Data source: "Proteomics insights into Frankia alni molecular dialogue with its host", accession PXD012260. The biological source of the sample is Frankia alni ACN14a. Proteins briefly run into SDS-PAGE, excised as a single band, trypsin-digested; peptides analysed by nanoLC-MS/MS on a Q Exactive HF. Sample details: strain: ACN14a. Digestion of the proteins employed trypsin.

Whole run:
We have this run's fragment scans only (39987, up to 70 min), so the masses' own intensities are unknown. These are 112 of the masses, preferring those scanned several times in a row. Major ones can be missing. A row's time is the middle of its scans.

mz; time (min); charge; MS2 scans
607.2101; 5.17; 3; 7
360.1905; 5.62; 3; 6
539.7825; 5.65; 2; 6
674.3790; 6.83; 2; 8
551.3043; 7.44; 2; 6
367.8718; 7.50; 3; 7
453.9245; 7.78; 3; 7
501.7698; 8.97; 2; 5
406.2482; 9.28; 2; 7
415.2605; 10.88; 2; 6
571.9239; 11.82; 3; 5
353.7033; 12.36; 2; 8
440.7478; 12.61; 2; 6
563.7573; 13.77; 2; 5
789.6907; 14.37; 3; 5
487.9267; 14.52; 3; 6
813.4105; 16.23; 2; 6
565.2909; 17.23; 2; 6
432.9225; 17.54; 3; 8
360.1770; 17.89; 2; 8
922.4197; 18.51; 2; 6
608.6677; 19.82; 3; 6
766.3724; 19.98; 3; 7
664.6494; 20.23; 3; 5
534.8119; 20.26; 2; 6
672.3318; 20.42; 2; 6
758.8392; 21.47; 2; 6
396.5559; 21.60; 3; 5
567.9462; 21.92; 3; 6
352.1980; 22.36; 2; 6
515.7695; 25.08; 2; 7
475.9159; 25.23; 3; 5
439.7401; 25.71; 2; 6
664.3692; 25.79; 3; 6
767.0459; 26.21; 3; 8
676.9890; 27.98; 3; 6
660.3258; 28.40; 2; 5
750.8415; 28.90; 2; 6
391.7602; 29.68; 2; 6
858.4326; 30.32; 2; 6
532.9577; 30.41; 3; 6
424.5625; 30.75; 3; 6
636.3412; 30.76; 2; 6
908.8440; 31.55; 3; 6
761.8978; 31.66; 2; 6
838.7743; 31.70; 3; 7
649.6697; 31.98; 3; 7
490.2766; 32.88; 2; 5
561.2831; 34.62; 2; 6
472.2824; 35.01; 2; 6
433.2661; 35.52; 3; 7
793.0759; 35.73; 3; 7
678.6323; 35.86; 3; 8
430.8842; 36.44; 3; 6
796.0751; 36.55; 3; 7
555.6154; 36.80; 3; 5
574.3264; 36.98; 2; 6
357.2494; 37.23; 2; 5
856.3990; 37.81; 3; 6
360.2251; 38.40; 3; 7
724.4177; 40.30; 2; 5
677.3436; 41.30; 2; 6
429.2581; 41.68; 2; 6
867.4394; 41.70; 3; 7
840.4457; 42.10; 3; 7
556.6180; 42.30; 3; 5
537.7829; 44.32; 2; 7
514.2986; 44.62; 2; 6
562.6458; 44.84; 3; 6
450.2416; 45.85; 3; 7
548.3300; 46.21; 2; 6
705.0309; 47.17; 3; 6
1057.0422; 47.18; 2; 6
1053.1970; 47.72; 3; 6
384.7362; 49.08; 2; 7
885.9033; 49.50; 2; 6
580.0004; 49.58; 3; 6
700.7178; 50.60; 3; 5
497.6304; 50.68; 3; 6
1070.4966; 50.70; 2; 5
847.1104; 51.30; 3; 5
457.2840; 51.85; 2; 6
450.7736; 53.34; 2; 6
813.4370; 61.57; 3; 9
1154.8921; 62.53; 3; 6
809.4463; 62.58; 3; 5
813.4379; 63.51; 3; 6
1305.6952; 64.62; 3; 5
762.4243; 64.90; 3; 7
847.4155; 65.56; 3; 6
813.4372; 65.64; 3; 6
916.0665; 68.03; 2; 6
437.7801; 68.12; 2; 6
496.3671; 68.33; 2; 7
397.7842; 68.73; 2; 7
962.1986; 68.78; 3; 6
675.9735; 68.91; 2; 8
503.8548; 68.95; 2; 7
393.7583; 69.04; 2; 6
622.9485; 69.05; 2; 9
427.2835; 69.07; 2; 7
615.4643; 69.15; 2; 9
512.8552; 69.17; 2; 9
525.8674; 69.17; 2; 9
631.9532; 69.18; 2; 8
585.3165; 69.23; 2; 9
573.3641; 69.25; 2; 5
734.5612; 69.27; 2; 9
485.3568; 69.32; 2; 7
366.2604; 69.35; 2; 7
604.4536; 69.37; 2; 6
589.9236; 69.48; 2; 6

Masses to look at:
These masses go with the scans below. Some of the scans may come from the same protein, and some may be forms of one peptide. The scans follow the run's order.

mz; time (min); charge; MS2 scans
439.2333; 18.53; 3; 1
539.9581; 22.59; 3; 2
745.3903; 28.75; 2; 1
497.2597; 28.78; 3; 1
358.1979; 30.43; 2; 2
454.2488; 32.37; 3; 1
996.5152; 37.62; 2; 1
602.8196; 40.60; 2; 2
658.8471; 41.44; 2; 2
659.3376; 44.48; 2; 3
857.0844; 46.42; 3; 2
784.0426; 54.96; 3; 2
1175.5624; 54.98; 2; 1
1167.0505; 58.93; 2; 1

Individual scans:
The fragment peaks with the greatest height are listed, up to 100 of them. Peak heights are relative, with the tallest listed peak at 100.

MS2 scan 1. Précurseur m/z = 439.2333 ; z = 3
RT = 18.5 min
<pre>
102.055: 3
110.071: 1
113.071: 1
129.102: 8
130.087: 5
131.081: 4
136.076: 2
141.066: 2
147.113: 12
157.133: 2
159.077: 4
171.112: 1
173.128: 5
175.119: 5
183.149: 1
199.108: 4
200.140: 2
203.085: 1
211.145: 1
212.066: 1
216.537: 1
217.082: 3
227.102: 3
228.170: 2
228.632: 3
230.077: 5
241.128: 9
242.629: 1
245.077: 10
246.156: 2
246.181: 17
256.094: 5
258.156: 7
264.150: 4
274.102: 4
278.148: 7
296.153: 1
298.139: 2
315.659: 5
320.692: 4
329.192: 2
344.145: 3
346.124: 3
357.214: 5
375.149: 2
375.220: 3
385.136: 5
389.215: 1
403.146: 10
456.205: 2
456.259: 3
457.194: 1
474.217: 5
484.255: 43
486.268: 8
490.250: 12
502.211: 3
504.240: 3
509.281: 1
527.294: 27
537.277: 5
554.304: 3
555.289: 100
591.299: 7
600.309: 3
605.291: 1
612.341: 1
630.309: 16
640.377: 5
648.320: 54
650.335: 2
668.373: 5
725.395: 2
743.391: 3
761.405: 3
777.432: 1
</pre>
Rank 1: TRPEAIGTDEVK
Conf.: 99%
Also possible: none in contention
Annotation: 555.289 (b5); 648.320 (y6); 484.255 (b4); 527.294 (a5); 246.181 (y2); 630.309 (y6-H2O); 490.250 (y4); 147.113 (y1); 403.146 (int(GTDE)); 245.077 (int(DE)); 241.128 (b2-NH3); 129.102 (y1-H2O); 278.148 (b5++); 258.156 (b2); 591.299 (y5); 357.214 (y3-H2O); 315.659 (y6-H2O++); 256.094 (int(GTD-H2O)); 668.373 (b6); 130.087 (y1-NH3); 640.377 (a6); 537.277 (b5-H2O); 274.102 (int(GTD)); 199.108 (int(PE-CO)); 159.077 (int(GT)); 131.081 (int(GT-CO)); 456.259 (a4); 217.082 (int(TD)); 346.124 (int(TDE)); 761.405 (y7); 375.220 (y3); 227.102 (int(PE)); 344.145 (int(DEV)); 102.055 (E immonium); 743.391 (y7-H2O); 141.066 (int(GT-H2O)); 298.139 (int(PEA)); 228.170 (y2-H2O); 725.395 (b7); 242.629 (b4++); 296.153 (y5++); 171.112 (int(IG))

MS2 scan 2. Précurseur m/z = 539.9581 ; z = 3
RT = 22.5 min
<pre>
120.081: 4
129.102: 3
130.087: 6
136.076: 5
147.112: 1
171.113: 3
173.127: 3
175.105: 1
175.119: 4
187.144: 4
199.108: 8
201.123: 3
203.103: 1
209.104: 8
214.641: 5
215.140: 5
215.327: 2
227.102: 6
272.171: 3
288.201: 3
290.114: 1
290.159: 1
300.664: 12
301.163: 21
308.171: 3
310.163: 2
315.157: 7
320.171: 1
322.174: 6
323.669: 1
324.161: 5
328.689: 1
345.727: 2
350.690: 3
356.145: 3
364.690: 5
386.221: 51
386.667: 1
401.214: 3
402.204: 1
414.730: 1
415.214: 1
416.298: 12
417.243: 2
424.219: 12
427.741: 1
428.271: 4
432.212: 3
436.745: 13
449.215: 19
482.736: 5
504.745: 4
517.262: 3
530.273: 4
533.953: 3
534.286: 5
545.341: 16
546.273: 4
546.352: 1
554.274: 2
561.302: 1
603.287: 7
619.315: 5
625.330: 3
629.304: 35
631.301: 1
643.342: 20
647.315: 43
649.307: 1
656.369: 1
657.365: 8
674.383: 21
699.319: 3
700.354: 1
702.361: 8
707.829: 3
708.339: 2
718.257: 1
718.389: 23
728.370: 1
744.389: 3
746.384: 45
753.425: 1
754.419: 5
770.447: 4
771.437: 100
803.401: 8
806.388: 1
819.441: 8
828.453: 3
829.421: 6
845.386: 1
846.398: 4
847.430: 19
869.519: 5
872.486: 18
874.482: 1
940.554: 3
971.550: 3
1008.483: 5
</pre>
Rank 1: RYEPTVTPEEIRK
Conf.: 99%
Also possible: none in contention
Annotation: 771.437 (y6); 386.221 (y6++); 746.384 (b6); 647.315 (b5); 629.304 (b5-H2O); 718.389 (a6); 674.383 (y5); 847.430 (b7); 449.215 (b3); 872.486 (y7); 545.341 (y4); 436.745 (y7++); 424.219 (b7++); 416.298 (y3); 819.441 (a7); 199.108 (int(PT)); 315.157 (b5-H2O++); 227.102 (int(EP)); 130.087 (y1-NH3); 829.421 (b7-H2O); 324.161 (b5++); 364.690 (b6-H2O++); 136.076 (Y immonium); 534.286 (parent-NH3+++); 546.273 (b4); 129.102 (y1-H2O); 171.113 (int(PT-CO)); 625.330 (int(PEEIR)); 971.550 (y8); 533.953 (parent-H2O+++); 201.123 (int(TV)); 356.145 (int(PEE)); 173.127 (int(TV-CO)); 320.171 (b2); 427.741 (y7-H2O++); 656.369 (y5-H2O); 415.214 (b7-H2O++); 328.689 (y5-H2O++); 753.425 (y6-H2O); 728.370 (b6-H2O); 147.112 (y1)

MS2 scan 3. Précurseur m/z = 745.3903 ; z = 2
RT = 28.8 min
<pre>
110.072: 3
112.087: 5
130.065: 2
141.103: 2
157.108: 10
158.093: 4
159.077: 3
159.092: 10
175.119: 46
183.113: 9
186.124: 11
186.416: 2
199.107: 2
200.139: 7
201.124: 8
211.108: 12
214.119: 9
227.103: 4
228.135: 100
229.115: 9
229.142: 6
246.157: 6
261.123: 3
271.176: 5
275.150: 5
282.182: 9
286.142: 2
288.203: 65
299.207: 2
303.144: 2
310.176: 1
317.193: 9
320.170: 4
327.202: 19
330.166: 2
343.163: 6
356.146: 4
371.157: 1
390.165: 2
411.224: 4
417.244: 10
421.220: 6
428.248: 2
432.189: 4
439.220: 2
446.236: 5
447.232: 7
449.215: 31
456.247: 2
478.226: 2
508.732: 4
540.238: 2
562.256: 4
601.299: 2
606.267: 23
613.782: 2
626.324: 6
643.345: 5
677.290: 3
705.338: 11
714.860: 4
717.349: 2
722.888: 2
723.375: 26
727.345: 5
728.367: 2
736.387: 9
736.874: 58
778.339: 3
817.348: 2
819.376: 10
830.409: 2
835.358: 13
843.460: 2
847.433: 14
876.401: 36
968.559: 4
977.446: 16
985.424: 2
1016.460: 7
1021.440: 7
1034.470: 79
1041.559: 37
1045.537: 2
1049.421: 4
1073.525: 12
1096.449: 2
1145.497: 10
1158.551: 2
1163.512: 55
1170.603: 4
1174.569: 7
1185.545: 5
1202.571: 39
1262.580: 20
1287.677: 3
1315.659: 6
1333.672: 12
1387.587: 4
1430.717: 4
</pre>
Relative to scan 2, the neutral mass is about 128.09 Da lighter. The peaks in common include that scan's b2, b3 and b7. Moved by the same mass: scan 2's y3 to 288.203 (y2 here), y4 to 417.244 (y3 here), y6 to 643.345 (y5 here), y8 to 843.460 (y7 here).
Rank 1: RYEPTVTPEEIR
Conf.: 90%
Also possible: none in contention
Annotation: 288.203 (y2); 736.874 (parent-NH3++); 175.119 (y1); 1202.571 (b10); 1041.559 (y9); 449.215 (b3); 847.433 (b7); 1073.525 (b9); 1333.672 (y11); 157.108 (y1-H2O); 417.244 (y3); 736.387 (parent-H2O++); 1174.569 (a10); 1315.659 (b11); 421.220 (a3); 643.345 (y5); 271.176 (y2-NH3); 1185.545 (b10-NH3); 112.087 (R-NH3 immonium); 1170.603 (y10); 158.093 (y1-NH3); 320.170 (b2); 356.146 (int(PEE)); 432.189 (b3-NH3); 303.144 (b2-NH3); 728.367 (b6-H2O); 390.165 (int(YEP)); 1045.537 (a9); 843.460 (y7); 830.409 (b7-NH3)
Probable co-eluting peptide: LNVEGTGNVC(+57.02)EAAR (2+), giving 228.135 (b2); 246.157 (y2); 317.193 (y3); 327.202 (b3); 446.236 (y4); 456.247 (b4); 606.267 (y5); 705.338 (y6); 819.376 (y7); 876.401 (y8); 977.446 (y9); 1034.470 (y10); 1163.512 (y11); 1262.580 (y12)

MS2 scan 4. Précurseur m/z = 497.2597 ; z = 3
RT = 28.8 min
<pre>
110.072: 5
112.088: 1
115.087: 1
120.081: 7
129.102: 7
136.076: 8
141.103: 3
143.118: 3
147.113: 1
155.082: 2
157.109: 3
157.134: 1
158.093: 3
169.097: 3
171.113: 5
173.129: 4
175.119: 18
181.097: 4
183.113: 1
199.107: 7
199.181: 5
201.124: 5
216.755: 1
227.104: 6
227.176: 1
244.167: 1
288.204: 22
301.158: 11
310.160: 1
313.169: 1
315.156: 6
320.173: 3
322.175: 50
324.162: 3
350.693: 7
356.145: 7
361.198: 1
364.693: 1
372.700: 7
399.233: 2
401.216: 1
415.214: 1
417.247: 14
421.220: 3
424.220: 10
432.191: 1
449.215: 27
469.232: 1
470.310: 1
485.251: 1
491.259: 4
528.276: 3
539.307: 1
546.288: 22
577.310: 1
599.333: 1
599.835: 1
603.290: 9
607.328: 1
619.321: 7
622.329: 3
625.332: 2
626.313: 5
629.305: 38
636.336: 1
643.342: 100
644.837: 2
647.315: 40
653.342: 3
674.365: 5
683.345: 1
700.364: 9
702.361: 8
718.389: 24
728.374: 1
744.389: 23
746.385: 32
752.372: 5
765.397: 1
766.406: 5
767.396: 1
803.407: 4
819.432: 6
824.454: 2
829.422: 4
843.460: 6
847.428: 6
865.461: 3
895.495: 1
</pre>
The same neutral mass as scan 3, in a different charge state and at about the same time. The peaks in common include that scan's b2, b3, b7, y1, y2, y3, y5 and y7.
Rank 1: RYEPTVTPEEIR
Conf.: 99%
Also possible: none in contention
Annotation: 643.342 (y5); 322.175 (y5++); 647.315 (b5); 629.305 (b5-H2O); 746.385 (b6); 449.215 (b3); 718.389 (a6); 744.389 (y6); 546.288 (y4); 288.204 (y2); 175.119 (y1); 417.247 (y3); 424.220 (b7++); 136.076 (Y immonium); 199.107 (int(PT)); 619.321 (a5); 372.700 (y6++); 356.145 (int(PEE)); 819.432 (a7); 847.428 (b7); 843.460 (y7); 227.104 (int(EP)); 315.156 (b5-H2O++); 171.113 (int(PT-CO)); 201.124 (int(TV)); 626.313 (y5-NH3); 173.129 (int(TV-CO)); 829.422 (b7-H2O); 491.259 (parent-H2O+++); 181.097 (int(PT-H2O)); 158.093 (y1-NH3); 421.220 (a3); 528.276 (y4-H2O); 324.162 (b5++); 320.173 (b2); 157.109 (y1-H2O); 399.233 (y3-H2O); 625.332 (y5-H2O); 112.088 (R-NH3 immonium); 364.693 (b6-H2O++); 728.374 (b6-H2O); 415.214 (b7-H2O++); 469.232 (int(PEEI)); 313.169 (y5-H2O++); 183.113 (int(TV-H2O)); 432.191 (b3-NH3)

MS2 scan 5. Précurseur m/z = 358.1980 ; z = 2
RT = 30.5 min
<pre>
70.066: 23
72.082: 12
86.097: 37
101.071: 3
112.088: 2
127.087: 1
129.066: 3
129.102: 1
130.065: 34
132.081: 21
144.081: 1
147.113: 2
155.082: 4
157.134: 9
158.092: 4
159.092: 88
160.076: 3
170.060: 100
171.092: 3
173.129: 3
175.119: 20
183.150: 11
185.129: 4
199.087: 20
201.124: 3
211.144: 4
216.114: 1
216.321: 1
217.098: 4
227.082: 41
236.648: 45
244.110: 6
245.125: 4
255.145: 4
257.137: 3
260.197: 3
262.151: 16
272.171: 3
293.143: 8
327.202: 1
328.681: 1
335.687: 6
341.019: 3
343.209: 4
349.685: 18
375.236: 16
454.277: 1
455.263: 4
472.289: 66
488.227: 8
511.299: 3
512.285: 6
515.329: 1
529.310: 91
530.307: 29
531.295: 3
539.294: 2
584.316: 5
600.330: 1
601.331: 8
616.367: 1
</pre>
Rank 1: unidentified

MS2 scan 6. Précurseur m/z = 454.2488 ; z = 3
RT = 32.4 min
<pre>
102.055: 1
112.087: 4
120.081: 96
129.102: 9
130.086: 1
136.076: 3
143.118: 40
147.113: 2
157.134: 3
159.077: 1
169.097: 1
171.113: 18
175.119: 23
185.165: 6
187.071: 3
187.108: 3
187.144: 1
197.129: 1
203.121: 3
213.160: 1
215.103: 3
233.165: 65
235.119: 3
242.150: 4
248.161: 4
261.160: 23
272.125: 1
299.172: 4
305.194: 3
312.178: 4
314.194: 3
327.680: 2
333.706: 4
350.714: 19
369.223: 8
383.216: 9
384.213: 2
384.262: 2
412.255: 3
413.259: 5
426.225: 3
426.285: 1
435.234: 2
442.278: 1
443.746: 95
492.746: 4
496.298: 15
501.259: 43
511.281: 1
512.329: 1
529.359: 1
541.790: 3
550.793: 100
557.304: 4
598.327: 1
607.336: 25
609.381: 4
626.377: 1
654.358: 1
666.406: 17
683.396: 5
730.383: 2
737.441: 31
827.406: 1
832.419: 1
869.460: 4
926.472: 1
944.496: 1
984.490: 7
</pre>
Rank 1: FLVDGEGNVVRR
Conf.: 99%
Also possible: none in contention
Annotation: 550.793 (y10++); 120.081 (F immonium); 443.746 (y8++); 233.165 (a2); 501.259 (y9++); 607.336 (y11++); 175.119 (y1); 261.160 (b2); 350.714 (y6++); 984.490 (y9-NH3); 185.165 (int(LV-CO)); 683.396 (y6-NH3); 413.259 (y3-NH3); 112.087 (R-NH3 immonium); 492.746 (y9-NH3++); 869.460 (y8-NH3); 541.790 (y10-H2O++); 187.108 (int(VD-CO)); 314.194 (y2-NH3); 215.103 (int(VD)); 187.071 (int(GE)); 435.234 (y8-NH3++); 102.055 (E immonium); 626.377 (y5-NH3); 159.077 (int(GE-CO)); 512.329 (y4-NH3); 272.125 (int(VDG)); 213.160 (int(LV)); 598.327 (y11-H2O++); 529.359 (y4)

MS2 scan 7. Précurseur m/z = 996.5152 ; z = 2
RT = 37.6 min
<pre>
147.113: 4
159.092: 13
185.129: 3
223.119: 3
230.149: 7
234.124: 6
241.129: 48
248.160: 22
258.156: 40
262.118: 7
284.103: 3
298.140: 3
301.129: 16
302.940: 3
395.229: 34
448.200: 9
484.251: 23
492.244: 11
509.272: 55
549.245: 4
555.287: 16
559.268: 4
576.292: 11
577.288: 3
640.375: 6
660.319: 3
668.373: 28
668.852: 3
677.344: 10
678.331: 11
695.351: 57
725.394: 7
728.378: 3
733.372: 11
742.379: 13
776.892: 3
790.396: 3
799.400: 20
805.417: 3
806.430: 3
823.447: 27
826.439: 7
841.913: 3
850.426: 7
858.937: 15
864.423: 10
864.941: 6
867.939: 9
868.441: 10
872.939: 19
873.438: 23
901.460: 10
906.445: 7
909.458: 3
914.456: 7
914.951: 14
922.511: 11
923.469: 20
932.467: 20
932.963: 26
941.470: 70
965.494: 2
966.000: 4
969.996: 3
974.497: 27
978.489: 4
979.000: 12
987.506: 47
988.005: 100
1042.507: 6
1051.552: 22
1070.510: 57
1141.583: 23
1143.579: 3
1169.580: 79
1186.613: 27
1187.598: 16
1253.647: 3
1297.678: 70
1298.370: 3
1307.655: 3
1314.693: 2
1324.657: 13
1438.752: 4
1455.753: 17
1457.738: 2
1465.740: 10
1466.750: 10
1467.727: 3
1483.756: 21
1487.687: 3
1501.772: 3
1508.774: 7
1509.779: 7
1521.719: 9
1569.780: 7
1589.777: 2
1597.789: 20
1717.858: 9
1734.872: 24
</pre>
Relative to scan 1, this peptide measures about 676.34 Da heavier. Shared peaks include that scan's b2, b4, b5, b6, b7 and y1. Shifted by that mass: that scan's y2 to 922.511 (y7 here), y3 to 1051.552 (y8 here), y6 to 1324.657 (y11 here).
Rank 1: TRPEAIGTDEVKWNFTK
Conf.: 99%
Also possible: none in contention
Annotation: 988.005 (parent-NH3++); 1169.580 (b11); 941.470 (b9); 1297.678 (b12); 695.351 (y5); 1070.510 (b10); 509.272 (y4); 241.129 (b2-NH3); 987.506 (parent-H2O++); 258.156 (b2); 395.229 (y3); 668.373 (b6); 823.447 (y6); 1734.872 (y15); 484.251 (b4); 873.438 (b15++ M+1); 1141.583 (a11); 1051.552 (y8); 248.160 (y2); 1483.756 (b13); 799.400 (b14++); 923.469 (b16++); 1597.789 (b14); 872.939 (b15++); 1455.753 (a13); 555.287 (b5); 301.129 (int(WN)); 858.937 (y15-H2O++); 914.951 (b16-NH3++); 742.379 (b13++); 159.092 (W immonium); 1324.657 (y11); 922.511 (y7); 733.372 (b13-H2O++); 576.292 (b11-H2O++); 492.244 (y4-NH3); 678.331 (y5-NH3); 677.344 (y5-H2O); 868.441 (y15++ M+1); 1466.750 (b13-H2O M+1); 1465.740 (b13-H2O); 864.423 (b15-NH3++); 1717.858 (y15-NH3); 867.939 (y15++); 448.200 (int(WNF)); 230.149 (y2-H2O); 725.394 (b7); 1509.779 (y13 M+1); 262.118 (int(NF)); 914.456 (b16-H2O++); 1508.774 (y13); 826.439 (b8); 640.375 (a6); 234.124 (int(NF-CO)); 147.113 (y1); 549.245 (int(WNFT)); 298.140 (int(PEA)); 185.129 (int(AI)); 790.396 (b14-H2O++)

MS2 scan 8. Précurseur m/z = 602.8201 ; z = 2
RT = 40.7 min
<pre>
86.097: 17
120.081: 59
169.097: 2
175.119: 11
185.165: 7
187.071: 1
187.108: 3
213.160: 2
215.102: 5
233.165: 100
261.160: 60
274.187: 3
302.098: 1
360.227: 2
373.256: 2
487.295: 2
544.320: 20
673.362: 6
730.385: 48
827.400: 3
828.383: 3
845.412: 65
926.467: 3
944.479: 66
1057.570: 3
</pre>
Relative to scan 6, the neutral mass is about 156.10 Da lighter. The peaks in common include that scan's b2 and y1. Moved by the same mass: scan 6's y4 to 373.256 (y3 here).
Rank 1: FLVDGEGNVVR
Conf.: 99%
Also possible: none in contention
Annotation: 233.165 (a2); 944.479 (y9); 845.412 (y8); 261.160 (b2); 120.081 (F immonium); 730.385 (y7); 544.320 (y5); 86.097 (L/I immonium); 175.119 (y1); 185.165 (int(LV-CO)); 673.362 (y6); 215.102 (int(VD)); 274.187 (y2); 1057.570 (y10); 187.108 (int(VD-CO)); 828.383 (y8-NH3); 926.467 (y9-H2O); 827.400 (y8-H2O); 373.256 (y3); 360.227 (b3); 213.160 (int(LV)); 487.295 (y4); 302.098 (int(DGE)); 187.071 (int(GE))

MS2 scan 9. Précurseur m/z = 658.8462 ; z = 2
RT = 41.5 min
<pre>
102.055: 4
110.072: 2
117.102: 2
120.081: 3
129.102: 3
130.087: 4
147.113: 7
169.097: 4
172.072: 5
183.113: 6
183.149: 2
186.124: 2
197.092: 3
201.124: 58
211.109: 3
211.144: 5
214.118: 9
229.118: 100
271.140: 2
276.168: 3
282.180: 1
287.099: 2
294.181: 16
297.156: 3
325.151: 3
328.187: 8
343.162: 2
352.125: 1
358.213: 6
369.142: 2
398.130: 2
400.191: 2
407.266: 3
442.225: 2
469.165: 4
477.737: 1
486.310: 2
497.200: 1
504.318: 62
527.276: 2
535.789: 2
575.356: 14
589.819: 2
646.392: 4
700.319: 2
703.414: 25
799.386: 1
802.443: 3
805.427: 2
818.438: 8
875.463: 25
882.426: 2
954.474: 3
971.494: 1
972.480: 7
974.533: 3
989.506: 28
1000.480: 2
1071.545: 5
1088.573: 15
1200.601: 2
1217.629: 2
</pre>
Rank 1: VEVNGDGAAPLFK
Conf.: 99%
Also possible: none in contention
Annotation: 229.118 (b2); 504.318 (y4); 201.124 (a2); 989.506 (y10); 875.463 (y9); 703.414 (y7); 294.181 (y2); 1088.573 (y11); 575.356 (y5); 214.118 (int(VN)); 328.187 (b3); 818.438 (y8); 147.113 (y1); 972.480 (y10-NH3); 358.213 (int(PLF)); 211.144 (int(PL)); 172.072 (int(NG)); 1071.545 (y11-NH3); 102.055 (E immonium); 169.097 (int(AP)); 130.087 (y1-NH3); 646.392 (y6); 211.109 (b2-H2O); 276.168 (y2-H2O); 129.102 (y1-H2O); 325.151 (int(EVN-H2O)); 297.156 (int(GAAP)); 120.081 (F immonium); 407.266 (y3); 186.124 (int(VN-CO)); 271.140 (int(VNG)); 287.099 (int(NGD)); 486.310 (y4-H2O); 442.225 (b4); 1200.601 (y12-NH3); 183.149 (int(PL-CO)); 535.789 (y11-H2O++); 343.162 (int(EVN)); 971.494 (y10-H2O); 282.180 (int(APL))

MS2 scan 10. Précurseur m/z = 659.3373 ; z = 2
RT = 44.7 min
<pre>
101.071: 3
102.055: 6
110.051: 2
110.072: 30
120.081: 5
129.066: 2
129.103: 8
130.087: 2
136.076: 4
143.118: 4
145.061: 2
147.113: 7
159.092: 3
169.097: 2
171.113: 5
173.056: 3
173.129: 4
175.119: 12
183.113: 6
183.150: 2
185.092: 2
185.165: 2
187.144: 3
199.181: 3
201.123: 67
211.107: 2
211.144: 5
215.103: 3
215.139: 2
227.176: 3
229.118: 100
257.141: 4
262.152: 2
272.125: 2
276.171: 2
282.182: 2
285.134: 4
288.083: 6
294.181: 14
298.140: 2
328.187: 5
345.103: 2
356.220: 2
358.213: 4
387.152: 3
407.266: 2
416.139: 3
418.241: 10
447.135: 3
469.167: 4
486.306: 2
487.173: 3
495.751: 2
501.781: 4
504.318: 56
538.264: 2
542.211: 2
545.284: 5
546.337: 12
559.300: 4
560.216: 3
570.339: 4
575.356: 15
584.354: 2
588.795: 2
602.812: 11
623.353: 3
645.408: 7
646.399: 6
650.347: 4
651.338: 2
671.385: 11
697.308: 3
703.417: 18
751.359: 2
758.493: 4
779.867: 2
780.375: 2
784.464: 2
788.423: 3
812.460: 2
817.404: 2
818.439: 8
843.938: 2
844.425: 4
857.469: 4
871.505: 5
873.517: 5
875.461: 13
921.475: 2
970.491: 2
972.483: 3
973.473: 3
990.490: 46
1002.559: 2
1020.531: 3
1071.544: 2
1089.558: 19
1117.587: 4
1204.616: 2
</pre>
Relative to scan 9, the neutral mass is about 0.98 Da heavier. Recurring here: scan 9's y2, y3, y4, y5, y6, y7, y8 and y9. Shifted by that mass: scan 9's y10 to 990.490, y11 to 1089.558.
Rank 1: VEVN(+0.98)GDGAAPLFK
Conf.: 99%
Also possible: none in contention
Annotation: 229.118 (b2); 201.123 (a2); 504.318 (y4); 990.490 (y10); 1089.558 (y11); 703.417 (y7); 575.356 (y5); 294.181 (y2); 875.461 (y9); 129.103 (y1-H2O); 818.439 (y8); 147.113 (y1); 288.083 (int(N(+0.98)GD)); 646.399 (y6); 102.055 (E immonium); 120.081 (F immonium); 211.144 (int(PL)); 545.284 (y11++); 328.187 (b3); 358.213 (int(PLF)); 215.103 (int(VN(+0.98))); 973.473 (y10-NH3); 972.483 (y10-H2O); 387.152 (int(VN(+0.98)GD)); 101.071 (int(GA-CO)); 173.056 (int(N(+0.98)G)); 495.751 (y10++); 130.087 (y1-NH3); 1071.544 (y11-H2O); 183.150 (int(PL-CO)); 169.097 (int(AP)); 272.125 (int(VN(+0.98)G)); 129.066 (int(GA)); 211.107 (b2-H2O); 486.306 (y4-H2O); 407.266 (y3); 276.171 (y2-H2O); 145.061 (int(N(+0.98)G-CO)); 282.182 (int(APL)); 345.103 (int(N(+0.98)GDG))

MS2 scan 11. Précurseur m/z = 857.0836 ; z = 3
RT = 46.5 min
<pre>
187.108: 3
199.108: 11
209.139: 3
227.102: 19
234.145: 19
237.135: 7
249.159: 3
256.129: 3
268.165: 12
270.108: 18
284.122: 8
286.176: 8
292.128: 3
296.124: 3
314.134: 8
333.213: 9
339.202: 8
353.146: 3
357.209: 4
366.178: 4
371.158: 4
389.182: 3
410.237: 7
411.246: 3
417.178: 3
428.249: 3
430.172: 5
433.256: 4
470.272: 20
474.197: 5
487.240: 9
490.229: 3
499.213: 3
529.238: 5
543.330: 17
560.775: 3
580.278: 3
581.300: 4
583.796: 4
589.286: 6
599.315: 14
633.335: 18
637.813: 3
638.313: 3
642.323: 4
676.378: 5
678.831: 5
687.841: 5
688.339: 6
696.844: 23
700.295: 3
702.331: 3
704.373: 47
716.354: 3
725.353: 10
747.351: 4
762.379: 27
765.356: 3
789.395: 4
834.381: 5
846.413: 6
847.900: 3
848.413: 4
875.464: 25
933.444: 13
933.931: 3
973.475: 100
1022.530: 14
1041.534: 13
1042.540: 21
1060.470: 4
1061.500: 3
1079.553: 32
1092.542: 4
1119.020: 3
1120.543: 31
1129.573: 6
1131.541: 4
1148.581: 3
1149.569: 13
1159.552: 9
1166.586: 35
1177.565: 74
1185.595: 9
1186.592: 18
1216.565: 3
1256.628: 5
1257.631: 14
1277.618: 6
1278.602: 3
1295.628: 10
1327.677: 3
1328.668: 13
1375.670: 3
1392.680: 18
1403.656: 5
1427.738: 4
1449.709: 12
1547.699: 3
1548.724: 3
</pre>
Rank 1: YLRAEAPGDFGPESGFLYEHVSK
Conf.: 99%
Also possible: none in contention
Annotation: 973.475 (b9); 1177.565 (b11); 704.373 (b6); 1166.586 (y10); 1079.553 (y9); 1120.543 (b10); 762.379 (y6); 875.464 (y7); 696.844 (y12++); 470.272 (y4); 227.102 (int(PE)); 234.145 (y2); 1392.680 (y12); 270.108 (int(PGD)); 633.335 (b5); 1022.530 (y8); 599.315 (y5); 933.444 (y17++); 1149.569 (a11); 1449.709 (y13); 199.108 (int(PE-CO)); 1295.628 (y11); 725.353 (y13++); 1159.552 (b11-H2O); 487.240 (b9++); 333.213 (y3); 314.134 (int(PES)); 284.122 (int(GPE)); 237.135 (int(HV)); 688.339 (y12-H2O++ M+1); 1277.618 (y11-H2O); 589.286 (b11++); 474.197 (int(PGDFG)); 676.378 (a6); 1403.656 (b13); 430.172 (int(YEH)); 687.841 (y12-H2O++); 529.238 (int(YEHV)); 583.796 (y10++); 433.256 (b3); 371.158 (int(GPES)); 1092.542 (a10); 581.300 (y5-H2O); 366.178 (int(EHV)); 580.278 (b11-H2O++); 1278.602 (y11-NH3); 765.356 (b15-H2O++); 417.178 (int(PGDF)); 847.900 (b16++); 560.775 (b10++); 638.313 (b12++ M+1); 296.124 (int(PES-H2O)); 292.128 (int(SGF)); 1375.670 (a13); 1119.020 (b20++); 249.159 (a2); 702.331 (b13++); 209.139 (int(HV-CO)); 637.813 (b12++); 716.354 (y13-H2O++); 1148.581 (y10-H2O)
Probable co-eluting peptide: VSVVAAGSPGQTDPWLK (2+), giving 187.108 (b2); 286.176 (b3); 543.330 (y4); 1041.534 (y9); 1185.595 (y11); 1256.628 (y12)

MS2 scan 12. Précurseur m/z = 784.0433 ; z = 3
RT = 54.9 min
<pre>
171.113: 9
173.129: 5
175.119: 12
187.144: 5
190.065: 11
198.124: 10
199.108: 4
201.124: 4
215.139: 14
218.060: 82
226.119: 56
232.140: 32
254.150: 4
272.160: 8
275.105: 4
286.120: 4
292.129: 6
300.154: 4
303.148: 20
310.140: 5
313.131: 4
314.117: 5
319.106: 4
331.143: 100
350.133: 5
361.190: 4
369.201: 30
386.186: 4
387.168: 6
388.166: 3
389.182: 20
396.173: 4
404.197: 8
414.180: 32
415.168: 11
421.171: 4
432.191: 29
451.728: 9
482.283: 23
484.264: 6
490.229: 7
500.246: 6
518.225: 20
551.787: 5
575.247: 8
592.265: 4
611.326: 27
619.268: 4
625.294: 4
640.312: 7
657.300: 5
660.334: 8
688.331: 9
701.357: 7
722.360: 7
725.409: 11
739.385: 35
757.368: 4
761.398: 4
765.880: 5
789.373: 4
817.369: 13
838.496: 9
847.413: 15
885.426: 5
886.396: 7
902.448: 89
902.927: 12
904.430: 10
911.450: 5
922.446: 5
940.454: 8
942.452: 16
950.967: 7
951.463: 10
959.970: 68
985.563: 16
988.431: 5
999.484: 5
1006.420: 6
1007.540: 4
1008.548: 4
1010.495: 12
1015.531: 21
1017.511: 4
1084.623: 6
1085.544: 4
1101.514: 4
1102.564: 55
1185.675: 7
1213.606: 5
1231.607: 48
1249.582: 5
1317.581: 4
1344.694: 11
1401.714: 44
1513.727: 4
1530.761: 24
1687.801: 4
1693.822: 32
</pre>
Rank 1: C(+57.02)GLTPQYEGLESIYQELHGR
Conf.: 99%
Also possible: none in contention
Annotation: 331.143 (b3); 902.448 (y7); 218.060 (b2); 959.970 (y16++); 226.119 (int(PQ)); 1102.564 (y9); 1231.607 (y10); 1401.714 (y12); 739.385 (y6); 414.180 (b4-H2O); 232.140 (y2); 1693.822 (y14); 369.201 (y3); 432.191 (b4); 611.326 (y5); 1530.761 (y13); 482.283 (y4); 1015.531 (y8); 303.148 (a3); 389.182 (int(PQY)); 518.225 (int(PQYE)); 847.413 (y14++); 215.139 (int(LT)); 175.119 (y1); 902.927 (y15-NH3++); 1010.495 (y17++); 190.065 (a2); 1344.694 (y11); 951.463 (y16-NH3++); 198.124 (int(PQ-CO)); 688.331 (int(PQYEGL)); 451.728 (y7++); 171.113 (int(GL)); 272.160 (int(GLT)); 575.247 (int(PQYEG)); 404.197 (a4); 701.357 (y12++); 722.360 (y6-NH3); 490.229 (int(TPQY)); 950.967 (y16-H2O++); 292.129 (int(QY)); 885.426 (y7-NH3); 173.129 (int(SI-CO)); 765.880 (y13++); 350.133 (int(YEG)); 657.300 (b6); 1213.606 (y10-H2O); 551.787 (y9++); 187.144 (int(LT-CO)); 911.450 (y15++); 421.171 (int(QYE)); 1513.727 (y13-NH3); 1085.544 (y9-NH3); 1317.581 (b12-H2O); 361.190 (y6-H2O++); 300.154 (int(EGL)); 313.131 (b3-H2O); 201.124 (int(SI)); 199.108 (int(TP)); 254.150 (int(GLT-H2O)); 757.368 (y13-NH3++)

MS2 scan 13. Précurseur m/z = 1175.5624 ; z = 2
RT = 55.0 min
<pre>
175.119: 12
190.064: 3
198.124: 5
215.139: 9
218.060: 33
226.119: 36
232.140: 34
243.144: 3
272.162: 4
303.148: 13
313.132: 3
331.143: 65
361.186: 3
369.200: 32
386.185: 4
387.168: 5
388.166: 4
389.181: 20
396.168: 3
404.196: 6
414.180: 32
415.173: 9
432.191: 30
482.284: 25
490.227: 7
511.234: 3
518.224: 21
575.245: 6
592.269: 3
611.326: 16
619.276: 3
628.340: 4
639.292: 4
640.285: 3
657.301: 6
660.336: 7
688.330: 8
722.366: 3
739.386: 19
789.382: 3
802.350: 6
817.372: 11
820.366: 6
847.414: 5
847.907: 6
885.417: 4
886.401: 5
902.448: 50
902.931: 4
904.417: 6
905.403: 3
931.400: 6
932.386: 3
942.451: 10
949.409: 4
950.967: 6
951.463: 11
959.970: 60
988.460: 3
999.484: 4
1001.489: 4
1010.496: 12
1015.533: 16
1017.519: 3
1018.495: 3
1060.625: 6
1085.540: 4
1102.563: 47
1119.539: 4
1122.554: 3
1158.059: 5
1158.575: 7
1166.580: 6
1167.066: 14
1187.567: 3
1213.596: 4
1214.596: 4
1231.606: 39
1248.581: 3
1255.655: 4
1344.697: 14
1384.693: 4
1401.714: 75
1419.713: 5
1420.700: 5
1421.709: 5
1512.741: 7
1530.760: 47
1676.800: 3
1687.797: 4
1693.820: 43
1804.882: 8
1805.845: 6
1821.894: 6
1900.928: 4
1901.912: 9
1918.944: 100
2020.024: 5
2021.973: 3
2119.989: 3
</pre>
Same neutral mass as scan 12, at another charge and at about the same time. Shared peaks include that scan's y10, y11, y12, y13, y14, y14++, y16++ and y17++.
Rank 1: C(+57.02)GLTPQYEGLESIYQELHGR
Conf.: 99%
Also possible: none in contention
Annotation: 1918.944 (y16); 1401.714 (y12); 331.143 (b3); 959.970 (y16++); 902.448 (y7); 1530.760 (y13); 1102.563 (y9); 1693.820 (y14); 1231.606 (y10); 226.119 (int(PQ)); 232.140 (y2); 218.060 (b2); 369.200 (y3); 414.180 (b4-H2O); 432.191 (b4); 482.284 (y4); 518.224 (int(PQYE)); 389.181 (int(PQY)); 739.386 (y6); 611.326 (y5); 1015.533 (y8); 1344.697 (y11); 303.148 (a3); 175.119 (y1); 1010.496 (y17++); 951.463 (y16-NH3++); 1901.912 (y16-NH3); 215.139 (int(LT)); 688.330 (int(PQYEGL)); 1512.741 (y13-H2O); 490.227 (int(TPQY)); 802.350 (b7-H2O); 1821.894 (y15); 931.400 (b8-H2O); 950.967 (y16-H2O++); 657.301 (b6); 820.366 (b7); 404.196 (a4); 575.245 (int(PQYEG)); 198.124 (int(PQ-CO)); 847.414 (y14++); 1214.596 (y10-H2O M+1); 1900.928 (y16-H2O); 949.409 (b8); 639.292 (b6-H2O); 272.162 (int(GLT)); 1213.596 (y10-H2O); 1384.693 (y12-NH3); 885.417 (y7-NH3); 1085.540 (y9-NH3); 1001.489 (y17-H2O++); 902.931 (y15-NH3++); 190.064 (a2); 511.234 (b5-H2O); 1676.800 (y14-NH3); 313.132 (b3-H2O); 932.386 (b8-NH3)

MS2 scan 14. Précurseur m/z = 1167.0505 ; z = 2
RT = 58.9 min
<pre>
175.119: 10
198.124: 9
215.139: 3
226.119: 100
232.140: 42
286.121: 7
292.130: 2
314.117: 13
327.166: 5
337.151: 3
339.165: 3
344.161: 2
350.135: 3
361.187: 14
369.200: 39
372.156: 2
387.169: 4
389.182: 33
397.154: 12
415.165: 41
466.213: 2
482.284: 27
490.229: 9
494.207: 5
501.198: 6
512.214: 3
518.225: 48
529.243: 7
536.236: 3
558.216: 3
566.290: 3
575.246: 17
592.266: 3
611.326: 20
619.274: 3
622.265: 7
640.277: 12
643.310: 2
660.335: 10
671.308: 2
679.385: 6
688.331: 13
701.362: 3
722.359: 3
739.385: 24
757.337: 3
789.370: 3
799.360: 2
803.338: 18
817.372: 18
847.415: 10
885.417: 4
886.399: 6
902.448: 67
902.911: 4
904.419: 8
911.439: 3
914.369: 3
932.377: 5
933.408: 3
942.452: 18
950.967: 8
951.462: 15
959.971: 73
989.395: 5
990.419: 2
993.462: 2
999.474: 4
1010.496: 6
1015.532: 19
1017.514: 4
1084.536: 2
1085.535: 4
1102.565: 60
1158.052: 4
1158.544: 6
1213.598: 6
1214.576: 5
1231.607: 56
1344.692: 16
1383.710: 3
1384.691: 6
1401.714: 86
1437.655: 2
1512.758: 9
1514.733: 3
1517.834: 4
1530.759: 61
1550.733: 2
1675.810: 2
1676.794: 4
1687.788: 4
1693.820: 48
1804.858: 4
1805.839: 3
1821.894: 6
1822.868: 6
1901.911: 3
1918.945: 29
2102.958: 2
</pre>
Against scan 12, the neutral mass is about 17.02 Da lighter. Recurring here: scan 12's y12, y12++, y13, y14, y14++, y15++, y16++ and y17++. Moved by the same mass: that scan's b3 to 314.117, b4 to 415.165, b6 to 640.277.
Rank 1: C(+39.99)GLTPQYEGLESIYQELHGR
Conf.: 70%
Also possible: other - 30%
Annotation: 226.119 (int(PQ)); 1401.714 (y12); 959.971 (y16++); 902.448 (y7); 1530.759 (y13); 1102.565 (y9); 1231.607 (y10); 518.225 (int(PQYE)); 1693.820 (y14); 232.140 (y2); 415.165 (b4); 369.200 (y3); 389.182 (int(PQY)); 1918.945 (y16); 482.284 (y4); 739.385 (y6); 611.326 (y5); 1015.532 (y8); 803.338 (b7); 575.246 (int(PQYEG)); 1344.692 (y11); 951.462 (y16-NH3++); 314.117 (b3); 688.331 (int(PQYEGL)); 640.277 (b6); 397.154 (b4-H2O); 175.119 (y1); 847.415 (y14++); 1512.758 (y13-H2O); 490.229 (int(TPQY)); 198.124 (int(PQ-CO)); 950.967 (y16-H2O++); 622.265 (b6-H2O); 286.121 (a3); 1821.894 (y15); 1010.496 (y17++); 1158.544 (parent-NH3++); 1213.598 (y10-H2O); 1384.691 (y12-NH3); 932.377 (b8); 1214.576 (y10-NH3); 327.166 (int(TPQ)); 494.207 (b5-H2O); 989.395 (b9); 1085.535 (y9-NH3); 1804.858 (y15-NH3); 387.169 (a4); 1158.052 (parent-H2O++); 885.417 (y7-NH3); 1676.794 (y14-NH3); 215.139 (int(LT)); 914.369 (b8-H2O); 701.362 (y12++); 722.359 (y6-NH3); 1901.911 (y16-NH3); 512.214 (b5); 350.135 (int(YEG)); 911.439 (y15++); 1383.710 (y12-H2O); 292.130 (int(QY)); 1675.810 (y14-H2O)

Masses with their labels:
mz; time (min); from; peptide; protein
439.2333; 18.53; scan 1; TRPEAIGTDEVK; btuE
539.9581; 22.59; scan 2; RYEPTVTPEEIRK; btuE
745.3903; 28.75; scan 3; RYEPTVTPEEIR; btuE
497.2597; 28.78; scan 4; RYEPTVTPEEIR; btuE
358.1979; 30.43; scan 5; no label; -
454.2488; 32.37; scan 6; FLVDGEGNVVRR; btuE
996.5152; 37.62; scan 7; TRPEAIGTDEVKWNFTK; btuE
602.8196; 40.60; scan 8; FLVDGEGNVVR; btuE
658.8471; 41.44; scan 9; VEVNGDGAAPLFK; btuE
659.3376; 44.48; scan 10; VEVN(+0.98)GDGAAPLFK; btuE
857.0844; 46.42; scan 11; YLRAEAPGDFGPESGFLYEHVSK; btuE
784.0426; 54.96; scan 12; C(+57.02)GLTPQYEGLESIYQELHGR; btuE
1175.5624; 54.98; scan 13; C(+57.02)GLTPQYEGLESIYQELHGR; btuE
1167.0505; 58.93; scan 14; C(+39.99)GLTPQYEGLESIYQELHGR (uncertain); btuE, if the peptide is right

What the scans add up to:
- Scans 1, 2, 3, 4, 6, 7, 8, 9, 10, 11, 12 and 13: 9 peptides of Glutathione peroxidase (btuE, Q0RPU4). These scans cover residues 35-54 and 95-171 of its 178 residues. Scan 14 may belong here too.